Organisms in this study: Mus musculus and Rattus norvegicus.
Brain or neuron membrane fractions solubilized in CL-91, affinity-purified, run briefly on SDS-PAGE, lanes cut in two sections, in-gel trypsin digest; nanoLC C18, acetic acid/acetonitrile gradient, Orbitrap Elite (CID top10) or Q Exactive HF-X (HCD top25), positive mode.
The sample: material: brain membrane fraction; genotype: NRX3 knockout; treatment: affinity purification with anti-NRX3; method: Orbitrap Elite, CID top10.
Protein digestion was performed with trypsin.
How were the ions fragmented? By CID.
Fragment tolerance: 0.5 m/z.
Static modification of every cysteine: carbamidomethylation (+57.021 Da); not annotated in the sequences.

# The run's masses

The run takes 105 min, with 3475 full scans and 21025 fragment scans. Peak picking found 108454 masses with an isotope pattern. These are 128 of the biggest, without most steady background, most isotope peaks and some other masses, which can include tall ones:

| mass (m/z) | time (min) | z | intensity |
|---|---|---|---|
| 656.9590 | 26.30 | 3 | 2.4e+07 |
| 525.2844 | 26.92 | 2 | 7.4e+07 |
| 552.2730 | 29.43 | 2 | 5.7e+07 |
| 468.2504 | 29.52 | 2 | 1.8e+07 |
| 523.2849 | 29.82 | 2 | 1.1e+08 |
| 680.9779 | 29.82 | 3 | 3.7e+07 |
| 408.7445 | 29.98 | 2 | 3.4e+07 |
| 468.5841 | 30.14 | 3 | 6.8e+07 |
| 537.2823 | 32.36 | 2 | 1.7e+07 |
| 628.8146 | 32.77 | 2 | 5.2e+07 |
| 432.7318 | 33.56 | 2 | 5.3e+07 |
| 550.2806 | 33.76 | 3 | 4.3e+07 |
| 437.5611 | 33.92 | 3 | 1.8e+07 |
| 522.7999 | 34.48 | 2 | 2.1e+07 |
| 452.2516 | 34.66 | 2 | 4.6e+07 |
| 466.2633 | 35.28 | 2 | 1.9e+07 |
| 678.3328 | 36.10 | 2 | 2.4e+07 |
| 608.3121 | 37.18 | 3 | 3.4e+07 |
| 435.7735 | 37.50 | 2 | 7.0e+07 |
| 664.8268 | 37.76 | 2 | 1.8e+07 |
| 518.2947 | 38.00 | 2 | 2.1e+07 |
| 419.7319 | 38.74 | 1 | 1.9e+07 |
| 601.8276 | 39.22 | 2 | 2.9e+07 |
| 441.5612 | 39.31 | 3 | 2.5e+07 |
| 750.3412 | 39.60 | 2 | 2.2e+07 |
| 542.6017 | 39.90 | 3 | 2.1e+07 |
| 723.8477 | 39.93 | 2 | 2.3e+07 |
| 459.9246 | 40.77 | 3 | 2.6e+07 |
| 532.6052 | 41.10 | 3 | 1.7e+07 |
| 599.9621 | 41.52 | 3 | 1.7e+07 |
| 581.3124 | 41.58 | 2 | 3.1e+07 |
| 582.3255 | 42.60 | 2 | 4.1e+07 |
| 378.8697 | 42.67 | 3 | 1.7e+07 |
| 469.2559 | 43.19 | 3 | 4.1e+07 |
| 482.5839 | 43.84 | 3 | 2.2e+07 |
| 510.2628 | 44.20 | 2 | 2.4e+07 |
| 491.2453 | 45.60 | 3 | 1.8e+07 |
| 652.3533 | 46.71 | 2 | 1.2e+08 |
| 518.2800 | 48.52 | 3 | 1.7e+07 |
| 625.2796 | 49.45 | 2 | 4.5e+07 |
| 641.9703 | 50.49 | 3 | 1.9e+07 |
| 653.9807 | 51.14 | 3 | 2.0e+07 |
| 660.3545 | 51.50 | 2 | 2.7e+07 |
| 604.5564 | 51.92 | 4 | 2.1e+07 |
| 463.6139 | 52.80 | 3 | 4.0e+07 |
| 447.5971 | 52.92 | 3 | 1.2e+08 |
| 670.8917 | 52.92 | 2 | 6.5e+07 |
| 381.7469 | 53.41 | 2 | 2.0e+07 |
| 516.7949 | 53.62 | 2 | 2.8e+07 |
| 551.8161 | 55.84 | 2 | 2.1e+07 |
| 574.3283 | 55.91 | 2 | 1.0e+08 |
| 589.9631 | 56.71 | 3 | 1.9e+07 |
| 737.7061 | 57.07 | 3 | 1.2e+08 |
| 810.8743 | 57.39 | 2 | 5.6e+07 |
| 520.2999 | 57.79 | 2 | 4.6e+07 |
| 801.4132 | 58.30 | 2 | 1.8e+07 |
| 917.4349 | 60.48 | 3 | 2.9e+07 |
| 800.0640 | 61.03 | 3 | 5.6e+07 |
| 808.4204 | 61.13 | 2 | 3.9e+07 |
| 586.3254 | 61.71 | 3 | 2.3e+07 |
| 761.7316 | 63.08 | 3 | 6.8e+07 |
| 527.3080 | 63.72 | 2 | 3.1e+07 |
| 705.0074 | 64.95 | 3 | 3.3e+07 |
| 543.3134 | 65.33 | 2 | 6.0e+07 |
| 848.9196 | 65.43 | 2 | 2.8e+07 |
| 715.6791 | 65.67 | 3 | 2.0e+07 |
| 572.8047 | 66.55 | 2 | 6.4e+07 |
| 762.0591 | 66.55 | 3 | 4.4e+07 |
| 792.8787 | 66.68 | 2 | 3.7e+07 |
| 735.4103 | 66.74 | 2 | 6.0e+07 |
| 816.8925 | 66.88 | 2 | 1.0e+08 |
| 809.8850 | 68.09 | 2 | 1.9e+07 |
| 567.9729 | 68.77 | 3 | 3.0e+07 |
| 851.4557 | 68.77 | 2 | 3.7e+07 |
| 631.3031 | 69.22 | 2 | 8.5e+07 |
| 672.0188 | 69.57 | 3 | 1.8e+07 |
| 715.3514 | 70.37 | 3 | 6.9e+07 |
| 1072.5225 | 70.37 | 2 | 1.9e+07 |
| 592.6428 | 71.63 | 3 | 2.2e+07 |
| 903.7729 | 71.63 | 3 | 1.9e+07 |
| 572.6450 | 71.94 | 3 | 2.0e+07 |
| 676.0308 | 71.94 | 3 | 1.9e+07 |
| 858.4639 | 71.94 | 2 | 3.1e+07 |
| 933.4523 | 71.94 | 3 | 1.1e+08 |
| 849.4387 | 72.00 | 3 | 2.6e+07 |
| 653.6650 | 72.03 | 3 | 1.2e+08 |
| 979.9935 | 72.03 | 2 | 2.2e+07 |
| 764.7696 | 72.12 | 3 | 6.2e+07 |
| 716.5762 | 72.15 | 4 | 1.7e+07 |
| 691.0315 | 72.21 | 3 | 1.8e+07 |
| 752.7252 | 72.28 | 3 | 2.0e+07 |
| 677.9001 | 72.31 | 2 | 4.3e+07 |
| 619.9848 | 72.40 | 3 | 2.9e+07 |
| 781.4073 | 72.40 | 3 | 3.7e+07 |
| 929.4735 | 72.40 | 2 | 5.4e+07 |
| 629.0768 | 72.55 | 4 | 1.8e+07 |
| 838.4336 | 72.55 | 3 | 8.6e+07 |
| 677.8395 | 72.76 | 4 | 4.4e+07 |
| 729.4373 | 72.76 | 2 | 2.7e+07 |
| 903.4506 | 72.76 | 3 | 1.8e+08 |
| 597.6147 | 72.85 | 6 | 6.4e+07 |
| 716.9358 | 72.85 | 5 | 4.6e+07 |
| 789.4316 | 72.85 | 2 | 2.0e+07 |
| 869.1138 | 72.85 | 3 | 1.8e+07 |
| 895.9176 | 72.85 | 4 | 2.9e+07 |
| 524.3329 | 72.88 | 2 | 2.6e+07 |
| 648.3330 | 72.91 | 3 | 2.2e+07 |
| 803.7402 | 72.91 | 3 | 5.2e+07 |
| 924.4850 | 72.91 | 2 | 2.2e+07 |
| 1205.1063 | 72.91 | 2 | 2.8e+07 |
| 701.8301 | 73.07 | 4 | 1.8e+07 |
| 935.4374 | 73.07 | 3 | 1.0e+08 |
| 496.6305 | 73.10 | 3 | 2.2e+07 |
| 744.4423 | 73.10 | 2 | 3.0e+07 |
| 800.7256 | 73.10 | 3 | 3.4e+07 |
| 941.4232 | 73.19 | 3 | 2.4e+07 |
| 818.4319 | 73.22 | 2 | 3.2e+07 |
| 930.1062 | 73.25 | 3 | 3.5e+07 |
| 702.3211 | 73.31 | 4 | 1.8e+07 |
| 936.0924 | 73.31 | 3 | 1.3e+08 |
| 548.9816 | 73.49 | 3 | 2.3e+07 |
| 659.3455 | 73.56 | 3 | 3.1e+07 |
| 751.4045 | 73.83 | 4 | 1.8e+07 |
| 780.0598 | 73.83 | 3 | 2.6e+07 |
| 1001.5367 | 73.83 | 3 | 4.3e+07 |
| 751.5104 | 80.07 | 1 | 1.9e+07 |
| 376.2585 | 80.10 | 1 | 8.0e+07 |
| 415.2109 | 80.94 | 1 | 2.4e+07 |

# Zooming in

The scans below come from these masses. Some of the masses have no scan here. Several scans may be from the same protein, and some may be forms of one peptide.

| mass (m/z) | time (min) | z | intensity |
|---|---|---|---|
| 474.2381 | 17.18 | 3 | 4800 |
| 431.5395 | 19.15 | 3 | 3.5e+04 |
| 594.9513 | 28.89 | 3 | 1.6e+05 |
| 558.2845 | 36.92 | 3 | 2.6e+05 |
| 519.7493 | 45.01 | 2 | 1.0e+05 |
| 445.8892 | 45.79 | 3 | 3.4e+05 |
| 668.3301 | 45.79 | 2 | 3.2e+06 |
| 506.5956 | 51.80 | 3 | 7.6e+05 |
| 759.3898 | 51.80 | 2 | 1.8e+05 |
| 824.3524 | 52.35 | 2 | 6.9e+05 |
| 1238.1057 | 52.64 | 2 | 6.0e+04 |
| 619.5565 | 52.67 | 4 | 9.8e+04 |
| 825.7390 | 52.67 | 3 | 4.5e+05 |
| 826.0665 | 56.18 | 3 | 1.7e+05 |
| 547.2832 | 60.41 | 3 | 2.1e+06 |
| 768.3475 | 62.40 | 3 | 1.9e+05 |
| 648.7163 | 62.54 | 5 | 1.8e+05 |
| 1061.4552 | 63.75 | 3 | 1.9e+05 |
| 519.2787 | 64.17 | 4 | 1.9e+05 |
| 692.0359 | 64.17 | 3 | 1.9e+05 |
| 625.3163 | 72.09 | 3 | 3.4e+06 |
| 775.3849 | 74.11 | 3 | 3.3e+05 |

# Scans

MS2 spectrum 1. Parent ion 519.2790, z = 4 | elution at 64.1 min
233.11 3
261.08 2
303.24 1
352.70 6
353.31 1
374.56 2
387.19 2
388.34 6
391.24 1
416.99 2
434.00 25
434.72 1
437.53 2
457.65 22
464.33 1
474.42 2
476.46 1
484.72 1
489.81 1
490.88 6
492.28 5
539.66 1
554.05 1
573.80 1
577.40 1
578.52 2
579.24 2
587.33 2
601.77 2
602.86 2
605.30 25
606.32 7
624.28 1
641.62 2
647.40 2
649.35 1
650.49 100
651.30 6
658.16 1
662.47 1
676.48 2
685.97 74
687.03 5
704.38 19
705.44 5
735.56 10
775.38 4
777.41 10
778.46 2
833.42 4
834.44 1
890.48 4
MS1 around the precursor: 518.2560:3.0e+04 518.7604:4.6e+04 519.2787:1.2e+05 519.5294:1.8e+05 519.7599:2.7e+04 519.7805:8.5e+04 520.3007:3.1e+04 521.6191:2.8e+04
Best hit: KFSELVAPGHVQWMAVFK
Probability correct: 99%
Other contenders: nothing close
Protein: Serine/threonine-protein kinase MRCK beta (Cdc42bpb, Q7TT50, Mus musculus)
Ion assignments:
| m/z | ion |
|---|---|
| 352.70 | b6++ |
| 388.34 | b7++ |
| 434.00 | y11+++ |
| 457.65 | y12+++ |
| 490.88 | y13+++ |
| 492.28 | b4 |
| 605.30 | b5 |
| 606.32 | b5 isotope |
| 647.40 | b12++ |
| 650.49 | y11++ |
| 685.97 | y12++ |
| 704.38 | b6 |
| 705.44 | b6 isotope |
| 735.56 | y13++ |
| 775.38 | b7 |

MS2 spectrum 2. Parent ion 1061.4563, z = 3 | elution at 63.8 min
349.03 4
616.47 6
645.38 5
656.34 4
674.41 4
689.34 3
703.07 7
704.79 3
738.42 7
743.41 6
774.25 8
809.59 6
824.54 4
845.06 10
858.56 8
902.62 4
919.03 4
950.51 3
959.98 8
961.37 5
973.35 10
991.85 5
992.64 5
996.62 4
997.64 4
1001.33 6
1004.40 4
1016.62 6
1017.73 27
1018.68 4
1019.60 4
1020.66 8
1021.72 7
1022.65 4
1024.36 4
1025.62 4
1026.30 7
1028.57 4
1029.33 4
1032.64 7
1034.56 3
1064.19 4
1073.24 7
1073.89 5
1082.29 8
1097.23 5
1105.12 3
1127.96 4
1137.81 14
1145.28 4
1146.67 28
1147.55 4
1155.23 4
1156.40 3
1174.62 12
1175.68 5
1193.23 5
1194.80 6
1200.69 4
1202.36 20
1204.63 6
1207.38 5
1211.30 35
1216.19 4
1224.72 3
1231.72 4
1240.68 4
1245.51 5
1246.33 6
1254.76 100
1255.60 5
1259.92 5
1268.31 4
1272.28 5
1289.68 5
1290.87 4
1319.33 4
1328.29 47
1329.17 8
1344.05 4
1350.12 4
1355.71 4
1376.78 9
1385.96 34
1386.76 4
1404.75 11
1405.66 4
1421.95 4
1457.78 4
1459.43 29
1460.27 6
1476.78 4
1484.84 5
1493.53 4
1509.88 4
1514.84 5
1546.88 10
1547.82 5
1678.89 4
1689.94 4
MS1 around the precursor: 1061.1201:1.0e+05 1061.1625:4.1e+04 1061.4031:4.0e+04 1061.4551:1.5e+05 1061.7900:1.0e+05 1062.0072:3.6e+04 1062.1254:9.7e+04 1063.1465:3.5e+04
Best hit: YTFDFSEEEDDDAAAADDSNDLEELKVK via the M+1 peak
Probability correct: 99%
Other contenders: nothing close
Protein: DNA topoisomerase 2-beta (Top2b, Q64511, Mus musculus)
Ion assignments:
| m/z | ion |
|---|---|
| 616.47 | y5 |
| 656.34 | b5-H2O |
| 674.41 | b5 |
| 845.06 | y16++ or b15-H2O++ |
| 858.56 | y7 |
| 902.62 | y17++ |
| 959.98 | y18++ |
| 973.35 | y26+++ |
| 1004.40 | b18++ |
| 1017.73 | y19++ |
| 1137.81 | y21-H2O++ |
| 1146.67 | y21++ |
| 1174.62 | y10 |
| 1175.68 | y10 isotope |
| 1202.36 | y22-H2O++ or y22-NH3++ |
| 1211.30 | y22++ |
| 1254.76 | y23++ |
| 1289.68 | y11 |
| 1290.87 | y11 isotope |
| 1328.29 | y24++ |
| 1376.78 | y25-H2O++ |
| 1385.96 | y25++ |
| 1404.75 | y12 |
| 1405.66 | y12 isotope |
| 1457.78 | y13-H2O |
| 1459.43 | y26++ |
| 1493.53 | b12 |
| 1546.88 | y14 |
| 1547.82 | y14 isotope |

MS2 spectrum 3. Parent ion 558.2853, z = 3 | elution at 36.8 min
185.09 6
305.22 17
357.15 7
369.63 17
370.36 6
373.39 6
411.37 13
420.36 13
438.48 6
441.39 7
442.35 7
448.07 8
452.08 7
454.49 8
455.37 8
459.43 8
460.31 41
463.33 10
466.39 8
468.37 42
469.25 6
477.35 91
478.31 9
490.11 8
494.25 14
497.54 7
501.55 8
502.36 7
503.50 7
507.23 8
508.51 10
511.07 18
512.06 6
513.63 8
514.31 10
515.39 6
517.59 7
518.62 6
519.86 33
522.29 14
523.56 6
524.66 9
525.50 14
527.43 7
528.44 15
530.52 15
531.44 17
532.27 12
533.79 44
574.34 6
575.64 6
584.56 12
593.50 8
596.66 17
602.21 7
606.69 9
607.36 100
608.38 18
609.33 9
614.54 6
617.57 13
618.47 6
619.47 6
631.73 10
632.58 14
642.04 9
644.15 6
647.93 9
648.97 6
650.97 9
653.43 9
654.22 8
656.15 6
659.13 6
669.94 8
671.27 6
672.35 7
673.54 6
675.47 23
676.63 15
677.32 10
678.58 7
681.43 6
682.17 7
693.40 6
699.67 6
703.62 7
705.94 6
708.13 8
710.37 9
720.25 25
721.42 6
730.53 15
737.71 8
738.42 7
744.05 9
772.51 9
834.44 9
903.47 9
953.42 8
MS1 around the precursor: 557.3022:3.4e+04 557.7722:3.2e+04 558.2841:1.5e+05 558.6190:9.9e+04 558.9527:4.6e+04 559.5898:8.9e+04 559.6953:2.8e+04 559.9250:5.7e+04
Best hit: RLSHDETNIFSTPR
Probability correct: 99%
Other contenders: nothing close
Protein: Probable G-protein coupled receptor 162 (Gpr162, Q3UN16, Mus musculus)
Ion assignments:
| m/z | ion |
|---|---|
| 305.22 | b5++ |
| 357.15 | b3 |
| 411.37 | b7-H2O++ |
| 420.36 | b7++ |
| 460.31 | y4 |
| 468.37 | y8++ |
| 477.35 | b8++ |
| 494.25 | b4 |
| 533.79 | b9++ |
| 607.36 | y5 |
| 608.38 | y5 isotope |
| 642.04 | b11-H2O++ |
| 650.97 | b11++ |
| 720.25 | y6 or b6-H2O |
| 738.42 | b6 |
| 834.44 | y7 |
| 953.42 | b8 |

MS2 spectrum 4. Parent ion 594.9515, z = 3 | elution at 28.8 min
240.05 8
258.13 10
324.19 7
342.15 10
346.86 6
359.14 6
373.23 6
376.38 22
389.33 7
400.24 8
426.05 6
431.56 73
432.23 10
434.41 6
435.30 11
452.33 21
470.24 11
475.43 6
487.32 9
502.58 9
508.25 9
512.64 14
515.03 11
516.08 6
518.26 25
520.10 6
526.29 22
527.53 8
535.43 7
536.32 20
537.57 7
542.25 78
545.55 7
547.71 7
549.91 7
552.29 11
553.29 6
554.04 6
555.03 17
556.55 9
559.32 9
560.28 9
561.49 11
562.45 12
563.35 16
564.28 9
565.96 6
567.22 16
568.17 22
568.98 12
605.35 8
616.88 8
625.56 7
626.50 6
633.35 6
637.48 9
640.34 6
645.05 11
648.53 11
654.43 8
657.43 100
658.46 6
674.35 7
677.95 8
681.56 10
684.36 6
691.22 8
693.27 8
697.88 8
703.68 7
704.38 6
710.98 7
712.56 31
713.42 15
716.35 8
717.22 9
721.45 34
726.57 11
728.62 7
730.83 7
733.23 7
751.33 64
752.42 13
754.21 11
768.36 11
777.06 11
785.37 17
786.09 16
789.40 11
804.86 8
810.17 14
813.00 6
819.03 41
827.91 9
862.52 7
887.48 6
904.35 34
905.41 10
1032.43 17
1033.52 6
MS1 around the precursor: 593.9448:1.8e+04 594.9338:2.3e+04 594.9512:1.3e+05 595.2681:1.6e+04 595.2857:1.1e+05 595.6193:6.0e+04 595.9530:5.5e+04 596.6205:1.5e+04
Best hit: [Gln->pyro-Glu]-QTEQYRDQPQHLEK
Probability correct: 99%
Other contenders: nothing close
Protein: Pleckstrin homology domain-containing family A member 7 (Plekha7, Q3UIL6, Mus musculus)
Ion assignments:
| m/z | ion |
|---|---|
| 258.13 | y2-H2O |
| 324.19 | b3-H2O |
| 342.15 | b3 |
| 376.38 | y6++ |
| 389.33 | y3 |
| 470.24 | b4 |
| 526.29 | y4 |
| 633.35 | b5 |
| 654.43 | y5 |
| 657.43 | y10++ |
| 697.88 | b11++ |
| 712.56 | y11-H2O++ |
| 721.45 | y11++ |
| 751.33 | y6 |
| 752.42 | y6 isotope |
| 786.09 | y12++ |
| 789.40 | b6 |
| 819.03 | b13++ |
| 904.35 | b7 |
| 905.41 | b7 isotope |
| 1032.43 | b8 |
| 1033.52 | b8 isotope |

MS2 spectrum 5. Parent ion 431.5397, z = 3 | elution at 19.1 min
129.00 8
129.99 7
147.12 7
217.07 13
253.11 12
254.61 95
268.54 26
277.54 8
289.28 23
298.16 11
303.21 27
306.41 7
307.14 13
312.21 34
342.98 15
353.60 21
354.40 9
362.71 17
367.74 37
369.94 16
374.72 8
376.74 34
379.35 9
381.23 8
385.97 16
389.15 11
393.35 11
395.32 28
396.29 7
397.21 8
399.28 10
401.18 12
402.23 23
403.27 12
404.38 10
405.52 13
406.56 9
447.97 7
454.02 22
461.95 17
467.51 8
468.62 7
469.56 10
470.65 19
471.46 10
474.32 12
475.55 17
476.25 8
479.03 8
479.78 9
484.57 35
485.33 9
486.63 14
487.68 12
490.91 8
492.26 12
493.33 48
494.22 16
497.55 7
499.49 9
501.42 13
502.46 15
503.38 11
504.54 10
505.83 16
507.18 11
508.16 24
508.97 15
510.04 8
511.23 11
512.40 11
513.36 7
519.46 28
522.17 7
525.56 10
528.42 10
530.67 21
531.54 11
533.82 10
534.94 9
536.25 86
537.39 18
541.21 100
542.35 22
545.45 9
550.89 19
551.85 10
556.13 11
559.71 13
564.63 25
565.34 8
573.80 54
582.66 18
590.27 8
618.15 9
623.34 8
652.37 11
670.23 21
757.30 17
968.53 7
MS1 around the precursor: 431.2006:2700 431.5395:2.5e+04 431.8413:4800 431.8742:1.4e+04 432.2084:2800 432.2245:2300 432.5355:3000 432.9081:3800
Best hit: LREHSESFCK
Probability correct: 99%
Other contenders: nothing close
Protein: Serine/threonine-protein kinase MRCK beta (Cdc42bpb, Q7TT50, Mus musculus)
Ion assignments:
| m/z | ion |
|---|---|
| 147.12 | y1 |
| 307.14 | y2 |
| 312.21 | b5++ |
| 367.74 | b6-H2O++ |
| 376.74 | b6++ |
| 379.35 | y6++ |
| 381.23 | b3-H2O |
| 399.28 | b3 |
| 447.97 | y7++ |
| 454.02 | y3 |
| 536.25 | b4 |
| 537.39 | b4 isotope |
| 541.21 | y4 |
| 542.35 | y4 isotope |
| 573.80 | b9++ |
| 590.27 | y9++ |
| 623.34 | b5 |
| 670.23 | y5 |
| 757.30 | y6 |
| 968.53 | b8-H2O |

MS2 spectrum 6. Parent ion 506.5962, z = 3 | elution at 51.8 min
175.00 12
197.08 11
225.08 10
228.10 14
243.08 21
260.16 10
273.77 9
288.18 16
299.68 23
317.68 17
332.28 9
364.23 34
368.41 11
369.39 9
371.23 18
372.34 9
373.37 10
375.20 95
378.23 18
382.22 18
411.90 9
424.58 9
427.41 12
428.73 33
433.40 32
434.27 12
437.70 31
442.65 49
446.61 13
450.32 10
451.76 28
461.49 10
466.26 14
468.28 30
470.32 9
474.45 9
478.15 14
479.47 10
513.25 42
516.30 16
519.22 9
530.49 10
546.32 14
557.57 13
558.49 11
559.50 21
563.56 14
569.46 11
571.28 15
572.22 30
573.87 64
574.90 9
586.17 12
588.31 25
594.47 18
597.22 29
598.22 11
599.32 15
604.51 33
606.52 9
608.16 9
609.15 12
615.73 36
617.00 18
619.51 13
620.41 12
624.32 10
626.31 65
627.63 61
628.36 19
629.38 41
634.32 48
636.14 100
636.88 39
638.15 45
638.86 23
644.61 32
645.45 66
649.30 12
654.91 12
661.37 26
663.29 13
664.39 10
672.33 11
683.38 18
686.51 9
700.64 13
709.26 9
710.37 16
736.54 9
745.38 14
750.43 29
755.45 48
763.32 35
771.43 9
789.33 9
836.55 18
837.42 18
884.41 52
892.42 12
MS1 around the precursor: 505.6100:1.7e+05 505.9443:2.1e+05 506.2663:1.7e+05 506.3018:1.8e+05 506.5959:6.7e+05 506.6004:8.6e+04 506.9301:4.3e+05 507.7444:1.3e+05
Best hit: NRELLEEMQSLR
Probability correct: 99%
Other contenders: nothing close
Protein: Serine/threonine-protein kinase MRCK beta (Cdc42bpb, Q7TT50, Mus musculus)
Ion assignments:
| m/z | ion |
|---|---|
| 175.00 | y1 |
| 288.18 | y2 |
| 375.20 | y3 |
| 378.23 | b6++ |
| 382.22 | y6++ or b3-H2O |
| 442.65 | b7++ |
| 513.25 | b4 |
| 572.22 | b9++ |
| 615.73 | b10++ |
| 624.32 | y10++ |
| 626.31 | b5 |
| 634.32 | y5 |
| 672.33 | b11++ |
| 755.45 | b6 |
| 763.32 | y6 |
| 884.41 | b7 |
| 892.42 | y7 |

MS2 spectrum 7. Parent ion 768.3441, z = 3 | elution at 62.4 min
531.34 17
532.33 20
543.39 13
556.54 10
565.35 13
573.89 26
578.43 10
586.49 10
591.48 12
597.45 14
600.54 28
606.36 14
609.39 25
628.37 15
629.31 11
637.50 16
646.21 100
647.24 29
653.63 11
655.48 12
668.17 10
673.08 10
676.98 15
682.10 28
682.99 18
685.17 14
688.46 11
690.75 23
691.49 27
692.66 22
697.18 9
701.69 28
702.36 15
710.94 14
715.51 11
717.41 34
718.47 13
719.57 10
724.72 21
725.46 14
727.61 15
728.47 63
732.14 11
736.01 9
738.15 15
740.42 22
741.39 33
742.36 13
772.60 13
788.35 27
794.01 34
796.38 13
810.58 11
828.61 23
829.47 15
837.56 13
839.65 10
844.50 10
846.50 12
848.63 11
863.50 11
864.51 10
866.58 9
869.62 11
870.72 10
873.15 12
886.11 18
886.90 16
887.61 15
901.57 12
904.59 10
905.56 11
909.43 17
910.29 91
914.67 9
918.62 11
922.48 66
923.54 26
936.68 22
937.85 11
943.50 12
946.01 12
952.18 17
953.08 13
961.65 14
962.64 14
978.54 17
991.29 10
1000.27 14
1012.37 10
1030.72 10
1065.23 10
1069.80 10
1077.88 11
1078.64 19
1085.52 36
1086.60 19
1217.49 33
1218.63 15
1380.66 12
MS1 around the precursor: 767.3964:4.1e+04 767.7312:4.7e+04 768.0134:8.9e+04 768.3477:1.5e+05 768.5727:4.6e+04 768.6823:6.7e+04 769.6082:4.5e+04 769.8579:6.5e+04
Best hit: SSEYHLEDNAAYYLNDLER via the M+1 peak
Probability correct: 85%
Other contenders: another sequence or form (confidence 15%)
Protein: Guanine nucleotide-binding protein G(z) subunit alpha (Gnaz, O70443, Mus musculus)
Ion assignments:
| m/z | ion |
|---|---|
| 532.33 | y4 |
| 573.89 | b10++ |
| 609.39 | b11++ |
| 646.21 | y5 |
| 647.24 | y5 isotope |
| 690.75 | b12++ |
| 717.41 | b6 |
| 718.47 | b6 isotope |
| 741.39 | y6-H2O |
| 772.60 | b13++ |
| 886.11 | b15++ |
| 918.62 | y15++ |
| 922.48 | y7 |
| 923.54 | y7 isotope |
| 943.50 | b16++ |
| 1085.52 | y8 |
| 1086.60 | y8 isotope |
| 1217.49 | b11 |
| 1218.63 | b11 isotope |
| 1380.66 | b12 |

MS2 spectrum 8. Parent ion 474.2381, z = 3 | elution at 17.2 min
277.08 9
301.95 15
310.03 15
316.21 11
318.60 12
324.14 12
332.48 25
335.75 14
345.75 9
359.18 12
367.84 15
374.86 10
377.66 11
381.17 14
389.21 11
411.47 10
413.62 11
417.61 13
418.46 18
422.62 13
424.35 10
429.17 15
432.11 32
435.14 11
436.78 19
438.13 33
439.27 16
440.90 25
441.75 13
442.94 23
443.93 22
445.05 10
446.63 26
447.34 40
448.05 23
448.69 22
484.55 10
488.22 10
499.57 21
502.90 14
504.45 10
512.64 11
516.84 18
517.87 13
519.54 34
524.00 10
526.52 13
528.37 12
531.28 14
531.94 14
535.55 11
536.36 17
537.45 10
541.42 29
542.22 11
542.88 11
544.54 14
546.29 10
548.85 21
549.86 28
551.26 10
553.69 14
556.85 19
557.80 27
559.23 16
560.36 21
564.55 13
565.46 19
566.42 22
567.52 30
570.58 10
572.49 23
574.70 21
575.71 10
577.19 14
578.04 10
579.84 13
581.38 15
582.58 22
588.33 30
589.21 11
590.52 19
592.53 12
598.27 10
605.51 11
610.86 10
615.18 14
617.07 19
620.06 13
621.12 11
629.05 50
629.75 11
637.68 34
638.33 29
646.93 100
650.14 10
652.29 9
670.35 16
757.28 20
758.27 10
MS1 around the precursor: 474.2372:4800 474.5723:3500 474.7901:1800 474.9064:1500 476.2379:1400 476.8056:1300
Compared with scan 5, the neutral mass is about 128.10 Da heavier. Shared peaks include that scan's y5 and y6. Moved by the same mass, divided by the ion's charge: that scan's b6++ to 440.90 (b7++ here), b9++ to 637.68 (b10++ here).
Best hit: KLREHSESFCK
Probability correct: 95%
Other contenders: nothing close
Protein: Serine/threonine-protein kinase MRCK beta (Cdc42bpb, Q7TT50, Mus musculus)
Ion assignments:
| m/z | ion |
|---|---|
| 440.90 | b7++ |
| 629.05 | b10-H2O++ |
| 637.68 | b10++ |
| 646.93 | y10++ |
| 670.35 | y5 |
| 757.28 | y6 |
| 758.27 | y6 isotope |

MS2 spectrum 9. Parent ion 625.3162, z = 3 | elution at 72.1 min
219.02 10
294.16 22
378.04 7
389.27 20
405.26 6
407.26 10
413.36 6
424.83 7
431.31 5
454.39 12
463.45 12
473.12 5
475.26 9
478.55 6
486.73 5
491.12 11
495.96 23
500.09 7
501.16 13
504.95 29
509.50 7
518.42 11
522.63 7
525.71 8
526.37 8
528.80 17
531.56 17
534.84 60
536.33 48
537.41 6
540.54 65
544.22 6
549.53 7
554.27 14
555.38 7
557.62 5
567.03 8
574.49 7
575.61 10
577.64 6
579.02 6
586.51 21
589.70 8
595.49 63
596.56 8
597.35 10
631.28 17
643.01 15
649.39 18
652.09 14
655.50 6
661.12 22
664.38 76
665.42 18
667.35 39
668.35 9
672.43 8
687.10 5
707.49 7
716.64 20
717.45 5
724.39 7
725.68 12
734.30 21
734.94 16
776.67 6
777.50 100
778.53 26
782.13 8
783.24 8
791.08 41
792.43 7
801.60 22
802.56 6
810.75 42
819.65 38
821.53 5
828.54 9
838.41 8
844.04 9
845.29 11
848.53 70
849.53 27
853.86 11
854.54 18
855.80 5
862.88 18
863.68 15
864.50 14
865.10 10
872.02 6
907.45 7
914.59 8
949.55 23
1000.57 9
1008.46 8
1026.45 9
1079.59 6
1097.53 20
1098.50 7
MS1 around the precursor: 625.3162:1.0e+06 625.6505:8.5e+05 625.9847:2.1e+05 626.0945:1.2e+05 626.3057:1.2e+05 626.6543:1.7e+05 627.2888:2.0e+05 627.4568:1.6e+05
Best hit: MSSTFIGNSTAIQELFK
Probability correct: 75%
Other contenders: M[Oxidation]ASTFIGNSTAIQELFK (confidence 10%)
Different peptides fit this precursor.
Protein: Tubulin beta-3 chain (Tubb3, Q9ERD7, Mus musculus), if the peptide is right
Ion assignments, assuming the first:
| m/z | ion |
|---|---|
| 219.02 | b2 |
| 294.16 | y2 |
| 407.26 | y3 |
| 424.83 | y7++ |
| 454.39 | b9-H2O++ |
| 463.45 | b9++ |
| 475.26 | y8++ |
| 504.95 | b10-H2O++ |
| 536.33 | y4 |
| 537.41 | y4 isotope |
| 540.54 | b11-H2O++ |
| 554.27 | b5 |
| 555.38 | b5 isotope |
| 595.49 | y11-H2O++ |
| 661.12 | y12++ or b13-H2O++ |
| 664.38 | y5 |
| 665.42 | y5 isotope |
| 667.35 | b6 |
| 668.35 | b6 isotope |
| 724.39 | b7 |
| 734.30 | b14++ or y13++ |
| 777.50 | y6 |
| 778.53 | y6 isotope |
| 791.08 | b15++ |
| 819.65 | y15-H2O++ |
| 828.54 | y15++ |
| 838.41 | b8 |
| 848.53 | y7 |
| 849.53 | y7 isotope |
| 872.02 | y16++ |
| 907.45 | b9-H2O |
| 949.55 | y8 |
| 1008.46 | b10-H2O |
| 1026.45 | b10 |
| 1097.53 | b11 |
| 1098.50 | b11 isotope |

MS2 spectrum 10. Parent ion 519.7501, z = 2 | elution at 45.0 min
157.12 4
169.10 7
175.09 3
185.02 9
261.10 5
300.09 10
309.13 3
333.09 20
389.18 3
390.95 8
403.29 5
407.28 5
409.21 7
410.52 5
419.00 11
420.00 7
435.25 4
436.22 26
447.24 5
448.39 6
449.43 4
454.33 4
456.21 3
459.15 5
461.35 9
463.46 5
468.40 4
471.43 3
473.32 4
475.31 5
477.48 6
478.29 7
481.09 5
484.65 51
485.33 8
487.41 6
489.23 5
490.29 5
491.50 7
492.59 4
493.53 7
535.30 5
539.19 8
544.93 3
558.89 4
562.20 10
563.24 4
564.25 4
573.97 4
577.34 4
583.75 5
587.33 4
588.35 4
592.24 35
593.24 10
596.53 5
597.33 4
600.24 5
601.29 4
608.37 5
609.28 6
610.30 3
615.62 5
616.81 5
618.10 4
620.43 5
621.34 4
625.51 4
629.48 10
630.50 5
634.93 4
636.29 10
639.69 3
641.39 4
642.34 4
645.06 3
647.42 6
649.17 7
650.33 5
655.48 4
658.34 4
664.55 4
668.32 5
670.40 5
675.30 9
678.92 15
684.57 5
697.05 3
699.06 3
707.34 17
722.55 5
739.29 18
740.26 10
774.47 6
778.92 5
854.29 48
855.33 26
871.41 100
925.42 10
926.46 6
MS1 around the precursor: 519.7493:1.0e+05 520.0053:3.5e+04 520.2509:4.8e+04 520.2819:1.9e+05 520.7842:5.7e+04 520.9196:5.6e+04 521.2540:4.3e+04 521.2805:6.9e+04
Best hit: LADFGS[Formyl]CLK
Probability correct: 90%
Other contenders: nothing close
Protein: Serine/threonine-protein kinase MRCK beta (Cdc42bpb, Q7TT50, Mus musculus) (or a close relative)
Ion assignments:
| m/z | ion |
|---|---|
| 157.12 | a2 |
| 185.02 | b2 |
| 300.09 | b3 |
| 447.24 | b4 |
| 535.30 | y4 |
| 592.24 | y5 |
| 593.24 | y5 isotope |
| 739.29 | y6 |
| 740.26 | y6 isotope |
| 854.29 | y7 |
| 855.33 | y7 isotope |
| 925.42 | y8 |
| 926.46 | y8 isotope |

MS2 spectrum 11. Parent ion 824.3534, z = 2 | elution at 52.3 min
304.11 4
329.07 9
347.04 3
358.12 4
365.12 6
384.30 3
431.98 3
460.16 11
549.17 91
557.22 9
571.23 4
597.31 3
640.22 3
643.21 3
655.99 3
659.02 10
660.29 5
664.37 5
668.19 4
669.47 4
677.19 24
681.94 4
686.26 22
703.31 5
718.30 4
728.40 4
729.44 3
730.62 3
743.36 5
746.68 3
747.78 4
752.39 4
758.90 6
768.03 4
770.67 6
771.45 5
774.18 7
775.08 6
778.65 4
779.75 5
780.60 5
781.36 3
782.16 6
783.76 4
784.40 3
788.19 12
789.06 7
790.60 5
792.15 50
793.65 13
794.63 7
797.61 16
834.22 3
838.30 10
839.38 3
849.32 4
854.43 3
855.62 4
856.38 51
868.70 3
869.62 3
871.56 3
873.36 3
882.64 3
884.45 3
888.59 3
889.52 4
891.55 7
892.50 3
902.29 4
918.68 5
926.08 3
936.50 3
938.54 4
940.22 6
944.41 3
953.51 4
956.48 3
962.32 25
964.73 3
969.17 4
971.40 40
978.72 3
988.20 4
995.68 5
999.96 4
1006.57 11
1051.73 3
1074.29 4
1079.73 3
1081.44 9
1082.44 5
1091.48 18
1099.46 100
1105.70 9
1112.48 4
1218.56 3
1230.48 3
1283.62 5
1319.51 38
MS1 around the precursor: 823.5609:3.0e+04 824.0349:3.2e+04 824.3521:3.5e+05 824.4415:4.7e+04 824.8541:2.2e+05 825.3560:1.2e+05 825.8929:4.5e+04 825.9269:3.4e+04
Best hit: SQLPMEGLDQPSCDA
Probability correct: 99%
Other contenders: nothing close
Protein: Serine/threonine-protein kinase MRCK beta (Cdc42bpb, Q7TT50, Mus musculus)
Ion assignments:
| m/z | ion |
|---|---|
| 329.07 | b3 |
| 347.04 | y3-H2O |
| 365.12 | y3 |
| 549.17 | y5 |
| 557.22 | b5 |
| 668.19 | b6-H2O |
| 677.19 | y6 |
| 686.26 | b6 |
| 743.36 | b7 |
| 774.18 | y7-H2O |
| 792.15 | y7 |
| 838.30 | b8-H2O |
| 856.38 | b8 |
| 944.41 | y9-H2O |
| 962.32 | y9 |
| 971.40 | b9 |
| 1081.44 | b10-H2O |
| 1091.48 | y10 |
| 1099.46 | b10 |
| 1283.62 | b12 |
| 1319.51 | y12 |

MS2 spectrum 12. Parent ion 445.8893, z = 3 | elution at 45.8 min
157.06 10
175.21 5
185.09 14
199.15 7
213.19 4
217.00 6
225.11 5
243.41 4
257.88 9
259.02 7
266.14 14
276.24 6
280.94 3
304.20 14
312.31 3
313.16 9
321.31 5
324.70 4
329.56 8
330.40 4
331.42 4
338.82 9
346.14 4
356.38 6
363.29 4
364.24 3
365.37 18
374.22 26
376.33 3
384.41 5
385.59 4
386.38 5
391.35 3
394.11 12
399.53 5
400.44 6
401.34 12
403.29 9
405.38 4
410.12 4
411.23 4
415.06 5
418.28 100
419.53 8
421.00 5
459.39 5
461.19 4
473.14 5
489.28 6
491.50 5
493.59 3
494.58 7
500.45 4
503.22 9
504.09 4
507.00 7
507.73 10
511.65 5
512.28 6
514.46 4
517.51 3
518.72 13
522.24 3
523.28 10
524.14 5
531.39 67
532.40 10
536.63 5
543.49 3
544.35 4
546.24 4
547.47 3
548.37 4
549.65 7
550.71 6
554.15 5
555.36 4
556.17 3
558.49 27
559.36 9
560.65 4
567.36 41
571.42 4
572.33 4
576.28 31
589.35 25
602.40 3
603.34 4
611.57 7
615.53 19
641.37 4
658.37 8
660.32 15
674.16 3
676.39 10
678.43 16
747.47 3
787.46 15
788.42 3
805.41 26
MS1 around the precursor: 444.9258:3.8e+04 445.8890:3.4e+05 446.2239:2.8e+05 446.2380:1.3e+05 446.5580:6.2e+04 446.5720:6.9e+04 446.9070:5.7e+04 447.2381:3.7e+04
Best hit: ALQEFSELNER
Probability correct: 99%
Other contenders: nothing close
Protein: Serine/threonine-protein kinase MRCK beta (Cdc42bpb, Q7TT50, Mus musculus)
Ion assignments:
| m/z | ion |
|---|---|
| 175.21 | y1 |
| 185.09 | b2 |
| 266.14 | y4++ |
| 304.20 | y2 |
| 313.16 | b3 |
| 338.82 | b6++ |
| 365.37 | y6-H2O++ |
| 374.22 | y6++ |
| 403.29 | b7++ |
| 418.28 | y3 |
| 531.39 | y4 |
| 532.40 | y4 isotope |
| 567.36 | y9-H2O++ |
| 576.28 | y9++ |
| 589.35 | b5 |
| 658.37 | b6-H2O |
| 660.32 | y5 |
| 676.39 | b6 |
| 747.47 | y6 |
| 805.41 | b7 |

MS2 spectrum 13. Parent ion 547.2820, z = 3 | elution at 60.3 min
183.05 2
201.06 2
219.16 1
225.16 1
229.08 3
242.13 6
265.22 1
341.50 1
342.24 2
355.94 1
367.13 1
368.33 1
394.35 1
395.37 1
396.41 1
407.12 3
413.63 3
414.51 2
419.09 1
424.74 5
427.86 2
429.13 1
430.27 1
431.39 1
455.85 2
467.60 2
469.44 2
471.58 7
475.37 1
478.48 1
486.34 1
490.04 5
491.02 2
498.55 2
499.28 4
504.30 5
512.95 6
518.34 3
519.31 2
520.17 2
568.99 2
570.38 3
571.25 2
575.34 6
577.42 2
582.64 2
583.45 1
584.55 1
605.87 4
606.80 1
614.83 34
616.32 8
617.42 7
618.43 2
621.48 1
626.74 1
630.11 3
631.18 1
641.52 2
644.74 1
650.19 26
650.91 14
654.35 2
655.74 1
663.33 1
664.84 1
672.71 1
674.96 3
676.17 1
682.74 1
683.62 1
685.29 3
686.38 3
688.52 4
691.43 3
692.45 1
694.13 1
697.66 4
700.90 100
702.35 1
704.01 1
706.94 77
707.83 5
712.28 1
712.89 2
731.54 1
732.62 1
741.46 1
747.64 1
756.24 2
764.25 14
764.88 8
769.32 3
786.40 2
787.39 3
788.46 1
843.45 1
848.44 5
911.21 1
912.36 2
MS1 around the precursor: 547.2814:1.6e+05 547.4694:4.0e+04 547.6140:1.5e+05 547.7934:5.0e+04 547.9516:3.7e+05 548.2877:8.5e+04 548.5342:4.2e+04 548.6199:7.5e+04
Best hit: LGAVYTEGGFVEGVNK
Probability correct: 60%
Other contenders: another sequence or form (confidence 40%)
Protein: Bile salt-activated lipase (Cel, Q64285, Mus musculus), if the peptide is right
Ion assignments:
| m/z | ion |
|---|---|
| 242.13 | b3 |
| 504.30 | b5 |
| 518.34 | y10++ |
| 650.19 | y12++ |
| 764.25 | y15++ |
| 848.44 | b9 |

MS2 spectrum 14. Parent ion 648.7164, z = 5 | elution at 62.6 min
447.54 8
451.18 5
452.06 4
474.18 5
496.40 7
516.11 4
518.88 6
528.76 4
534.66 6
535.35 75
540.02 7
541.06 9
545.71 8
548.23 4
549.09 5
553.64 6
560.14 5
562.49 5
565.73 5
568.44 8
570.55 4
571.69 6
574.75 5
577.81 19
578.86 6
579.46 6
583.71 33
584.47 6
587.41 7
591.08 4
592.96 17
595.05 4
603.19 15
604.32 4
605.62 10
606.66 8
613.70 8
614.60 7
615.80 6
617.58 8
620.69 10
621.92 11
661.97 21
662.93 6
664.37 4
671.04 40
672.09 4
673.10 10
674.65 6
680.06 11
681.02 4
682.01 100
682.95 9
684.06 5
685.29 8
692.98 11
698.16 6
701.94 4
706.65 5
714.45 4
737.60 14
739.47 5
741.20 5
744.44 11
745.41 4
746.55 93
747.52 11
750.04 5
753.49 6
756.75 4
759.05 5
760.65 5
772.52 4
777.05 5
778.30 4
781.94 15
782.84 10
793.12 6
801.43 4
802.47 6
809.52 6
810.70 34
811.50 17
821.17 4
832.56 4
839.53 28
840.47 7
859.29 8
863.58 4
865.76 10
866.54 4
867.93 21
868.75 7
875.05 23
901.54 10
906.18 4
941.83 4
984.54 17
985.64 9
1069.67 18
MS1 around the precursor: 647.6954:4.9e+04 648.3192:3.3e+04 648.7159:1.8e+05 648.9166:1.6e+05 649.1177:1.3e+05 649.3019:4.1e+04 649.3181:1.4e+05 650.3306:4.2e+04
Best hit: NHHVHLYPWSSFDGAEASNFDIKLPETK
Probability correct: 90%
Other contenders: nothing close
Protein: Serine/threonine-protein kinase MRCK beta (Cdc42bpb, Q7TT50, Mus musculus)
Ion assignments:
| m/z | ion |
|---|---|
| 474.18 | y4 |
| 583.71 | b15+++ |
| 587.41 | y5 |
| 592.96 | b9++ |
| 682.01 | y12++ |
| 746.55 | y13++ |
| 781.94 | y14++ |
| 810.70 | y15++ |
| 839.53 | b14++ |
| 867.93 | y16++ |
| 875.05 | b15++ |
| 901.54 | b7 |

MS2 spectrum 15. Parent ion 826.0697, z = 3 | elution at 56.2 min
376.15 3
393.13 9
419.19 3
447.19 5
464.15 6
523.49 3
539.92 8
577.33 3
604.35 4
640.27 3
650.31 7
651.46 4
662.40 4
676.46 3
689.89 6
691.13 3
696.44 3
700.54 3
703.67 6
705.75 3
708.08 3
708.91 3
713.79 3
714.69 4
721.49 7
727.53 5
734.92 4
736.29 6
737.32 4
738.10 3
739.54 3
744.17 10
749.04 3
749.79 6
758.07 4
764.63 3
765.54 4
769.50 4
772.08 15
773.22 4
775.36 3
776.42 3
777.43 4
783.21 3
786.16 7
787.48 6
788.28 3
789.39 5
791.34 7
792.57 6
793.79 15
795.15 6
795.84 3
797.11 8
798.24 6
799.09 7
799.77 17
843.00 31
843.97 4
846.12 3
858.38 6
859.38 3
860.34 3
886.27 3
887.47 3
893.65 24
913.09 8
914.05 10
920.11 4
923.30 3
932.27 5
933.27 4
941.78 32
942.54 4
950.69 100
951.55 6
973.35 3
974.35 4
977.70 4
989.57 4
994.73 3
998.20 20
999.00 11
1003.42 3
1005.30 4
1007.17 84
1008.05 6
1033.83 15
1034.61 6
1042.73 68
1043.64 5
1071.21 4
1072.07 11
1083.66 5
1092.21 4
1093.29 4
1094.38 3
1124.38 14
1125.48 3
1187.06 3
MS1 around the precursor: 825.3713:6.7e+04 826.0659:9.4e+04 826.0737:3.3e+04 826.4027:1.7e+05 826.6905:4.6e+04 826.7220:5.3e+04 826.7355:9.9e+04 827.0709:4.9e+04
Best hit: NN[Deamidated]YALNTAATYAEPYRPVQYR
Probability correct: 65%
Other contenders: N[Deamidated]NYALNTAATYAEPYRPVQYR (confidence 30%)
Too few site-determining ions to place the modification firmly.
Protein: Plakophilin-4 (Pkp4, Q68FH0, Mus musculus)
Ion assignments, assuming the first:
| m/z | ion |
|---|---|
| 393.13 | b3 |
| 464.15 | b4 |
| 577.33 | b5 |
| 662.40 | y5 |
| 772.08 | y12++ |
| 843.00 | y14++ |
| 893.65 | y15++ |
| 950.69 | y16++ |
| 998.20 | y17-H2O++ |
| 1007.17 | y17++ |
| 1033.83 | y18-H2O++ or y18-NH3++ |
| 1042.73 | y18++ |
| 1124.38 | y19++ |

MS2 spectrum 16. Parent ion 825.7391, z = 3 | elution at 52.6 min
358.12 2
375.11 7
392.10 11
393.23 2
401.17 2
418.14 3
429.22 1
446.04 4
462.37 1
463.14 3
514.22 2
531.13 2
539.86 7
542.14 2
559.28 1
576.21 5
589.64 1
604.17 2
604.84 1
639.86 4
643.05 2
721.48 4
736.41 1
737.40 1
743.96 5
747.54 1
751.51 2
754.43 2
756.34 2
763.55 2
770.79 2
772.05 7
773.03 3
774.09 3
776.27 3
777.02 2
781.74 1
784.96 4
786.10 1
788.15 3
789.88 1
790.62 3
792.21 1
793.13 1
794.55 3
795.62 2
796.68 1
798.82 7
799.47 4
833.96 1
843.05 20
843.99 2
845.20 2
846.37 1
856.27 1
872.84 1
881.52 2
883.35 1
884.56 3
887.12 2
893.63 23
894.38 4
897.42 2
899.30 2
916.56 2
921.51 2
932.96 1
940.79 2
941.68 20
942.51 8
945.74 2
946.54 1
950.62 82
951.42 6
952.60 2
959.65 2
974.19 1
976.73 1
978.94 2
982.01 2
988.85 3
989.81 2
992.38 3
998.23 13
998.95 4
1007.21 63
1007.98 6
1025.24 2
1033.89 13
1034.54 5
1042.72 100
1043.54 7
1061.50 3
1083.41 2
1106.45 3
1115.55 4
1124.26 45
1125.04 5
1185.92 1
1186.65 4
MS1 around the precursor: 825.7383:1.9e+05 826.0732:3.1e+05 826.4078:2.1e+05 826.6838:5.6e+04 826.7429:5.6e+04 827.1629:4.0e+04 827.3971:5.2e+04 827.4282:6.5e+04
Best hit: NNYALNTAATYAEPYRPVQYR
Probability correct: 99%
Other contenders: nothing close
Protein: Plakophilin-4 (Pkp4, Q68FH0, Mus musculus)
Ion assignments:
| m/z | ion |
|---|---|
| 375.11 | b3-NH3 |
| 392.10 | b3 |
| 393.23 | b3 isotope |
| 463.14 | b4 |
| 576.21 | b5 |
| 639.86 | y10++ |
| 721.48 | y11++ |
| 772.05 | y12++ |
| 843.05 | y14++ |
| 893.63 | y15++ |
| 941.68 | y16-H2O++ |
| 950.62 | y16++ |
| 998.23 | y17-H2O++ |
| 1007.21 | y17++ |
| 1033.89 | y18-H2O++ or y18-NH3++ |
| 1034.54 | b10 |
| 1042.72 | y18++ |
| 1124.26 | y19++ |

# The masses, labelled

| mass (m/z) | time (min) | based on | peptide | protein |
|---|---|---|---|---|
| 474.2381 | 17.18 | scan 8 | KLREHSESFCK | Cdc42bpb |
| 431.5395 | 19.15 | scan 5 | LREHSESFCK | Cdc42bpb |
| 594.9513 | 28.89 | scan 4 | [Gln->pyro-Glu]-QTEQYRDQPQHLEK | Plekha7 |
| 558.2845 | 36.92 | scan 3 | RLSHDETNIFSTPR | Gpr162 |
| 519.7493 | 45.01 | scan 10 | LADFGS[Formyl]CLK | Cdc42bpb (or a close relative) |
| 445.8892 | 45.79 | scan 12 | ALQEFSELNER | Cdc42bpb |
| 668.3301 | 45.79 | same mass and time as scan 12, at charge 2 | ALQEFSELNER | Cdc42bpb |
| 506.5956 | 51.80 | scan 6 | NRELLEEMQSLR | Cdc42bpb |
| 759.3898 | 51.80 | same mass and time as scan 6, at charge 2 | NRELLEEMQSLR | Cdc42bpb |
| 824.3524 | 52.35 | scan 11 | SQLPMEGLDQPSCDA | Cdc42bpb |
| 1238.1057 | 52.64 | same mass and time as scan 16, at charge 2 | NNYALNTAATYAEPYRPVQYR | Pkp4 |
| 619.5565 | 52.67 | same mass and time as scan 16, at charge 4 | NNYALNTAATYAEPYRPVQYR | Pkp4 |
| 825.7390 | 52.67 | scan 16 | NNYALNTAATYAEPYRPVQYR | Pkp4 |
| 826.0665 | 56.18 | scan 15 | NN[Deamidated]YALNTAATYAEPYRPVQYR (site uncertain) | Pkp4 |
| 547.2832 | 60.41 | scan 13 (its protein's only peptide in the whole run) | LGAVYTEGGFVEGVNK (uncertain) | Cel, if the peptide is right (rests on one peptide) |
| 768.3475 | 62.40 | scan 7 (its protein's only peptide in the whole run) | SSEYHLEDNAAYYLNDLER via the M+1 peak | Gnaz (rests on one peptide) |
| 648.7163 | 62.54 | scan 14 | NHHVHLYPWSSFDGAEASNFDIKLPETK | Cdc42bpb |
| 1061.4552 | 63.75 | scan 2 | YTFDFSEEEDDDAAAADDSNDLEELKVK via the M+1 peak | Top2b |
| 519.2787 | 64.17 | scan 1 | KFSELVAPGHVQWMAVFK | Cdc42bpb |
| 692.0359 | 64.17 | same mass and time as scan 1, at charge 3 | KFSELVAPGHVQWMAVFK | Cdc42bpb |
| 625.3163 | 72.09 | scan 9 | MSSTFIGNSTAIQELFK (uncertain) | Tubb3, if the peptide is right |
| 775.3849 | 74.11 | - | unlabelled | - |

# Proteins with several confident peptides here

- Scans 1, 5, 6, 8, 10, 11, 12 and 14: 8 peptides of Serine/threonine-protein kinase MRCK beta (Cdc42bpb, Q7TT50, Mus musculus). These scans cover residues 216-224, 573-583, 645-655, 918-929, 1301-1328, 1368-1385 and 1699-1713 of its 1713 residues. 1 of the peptides could also come from a close relative.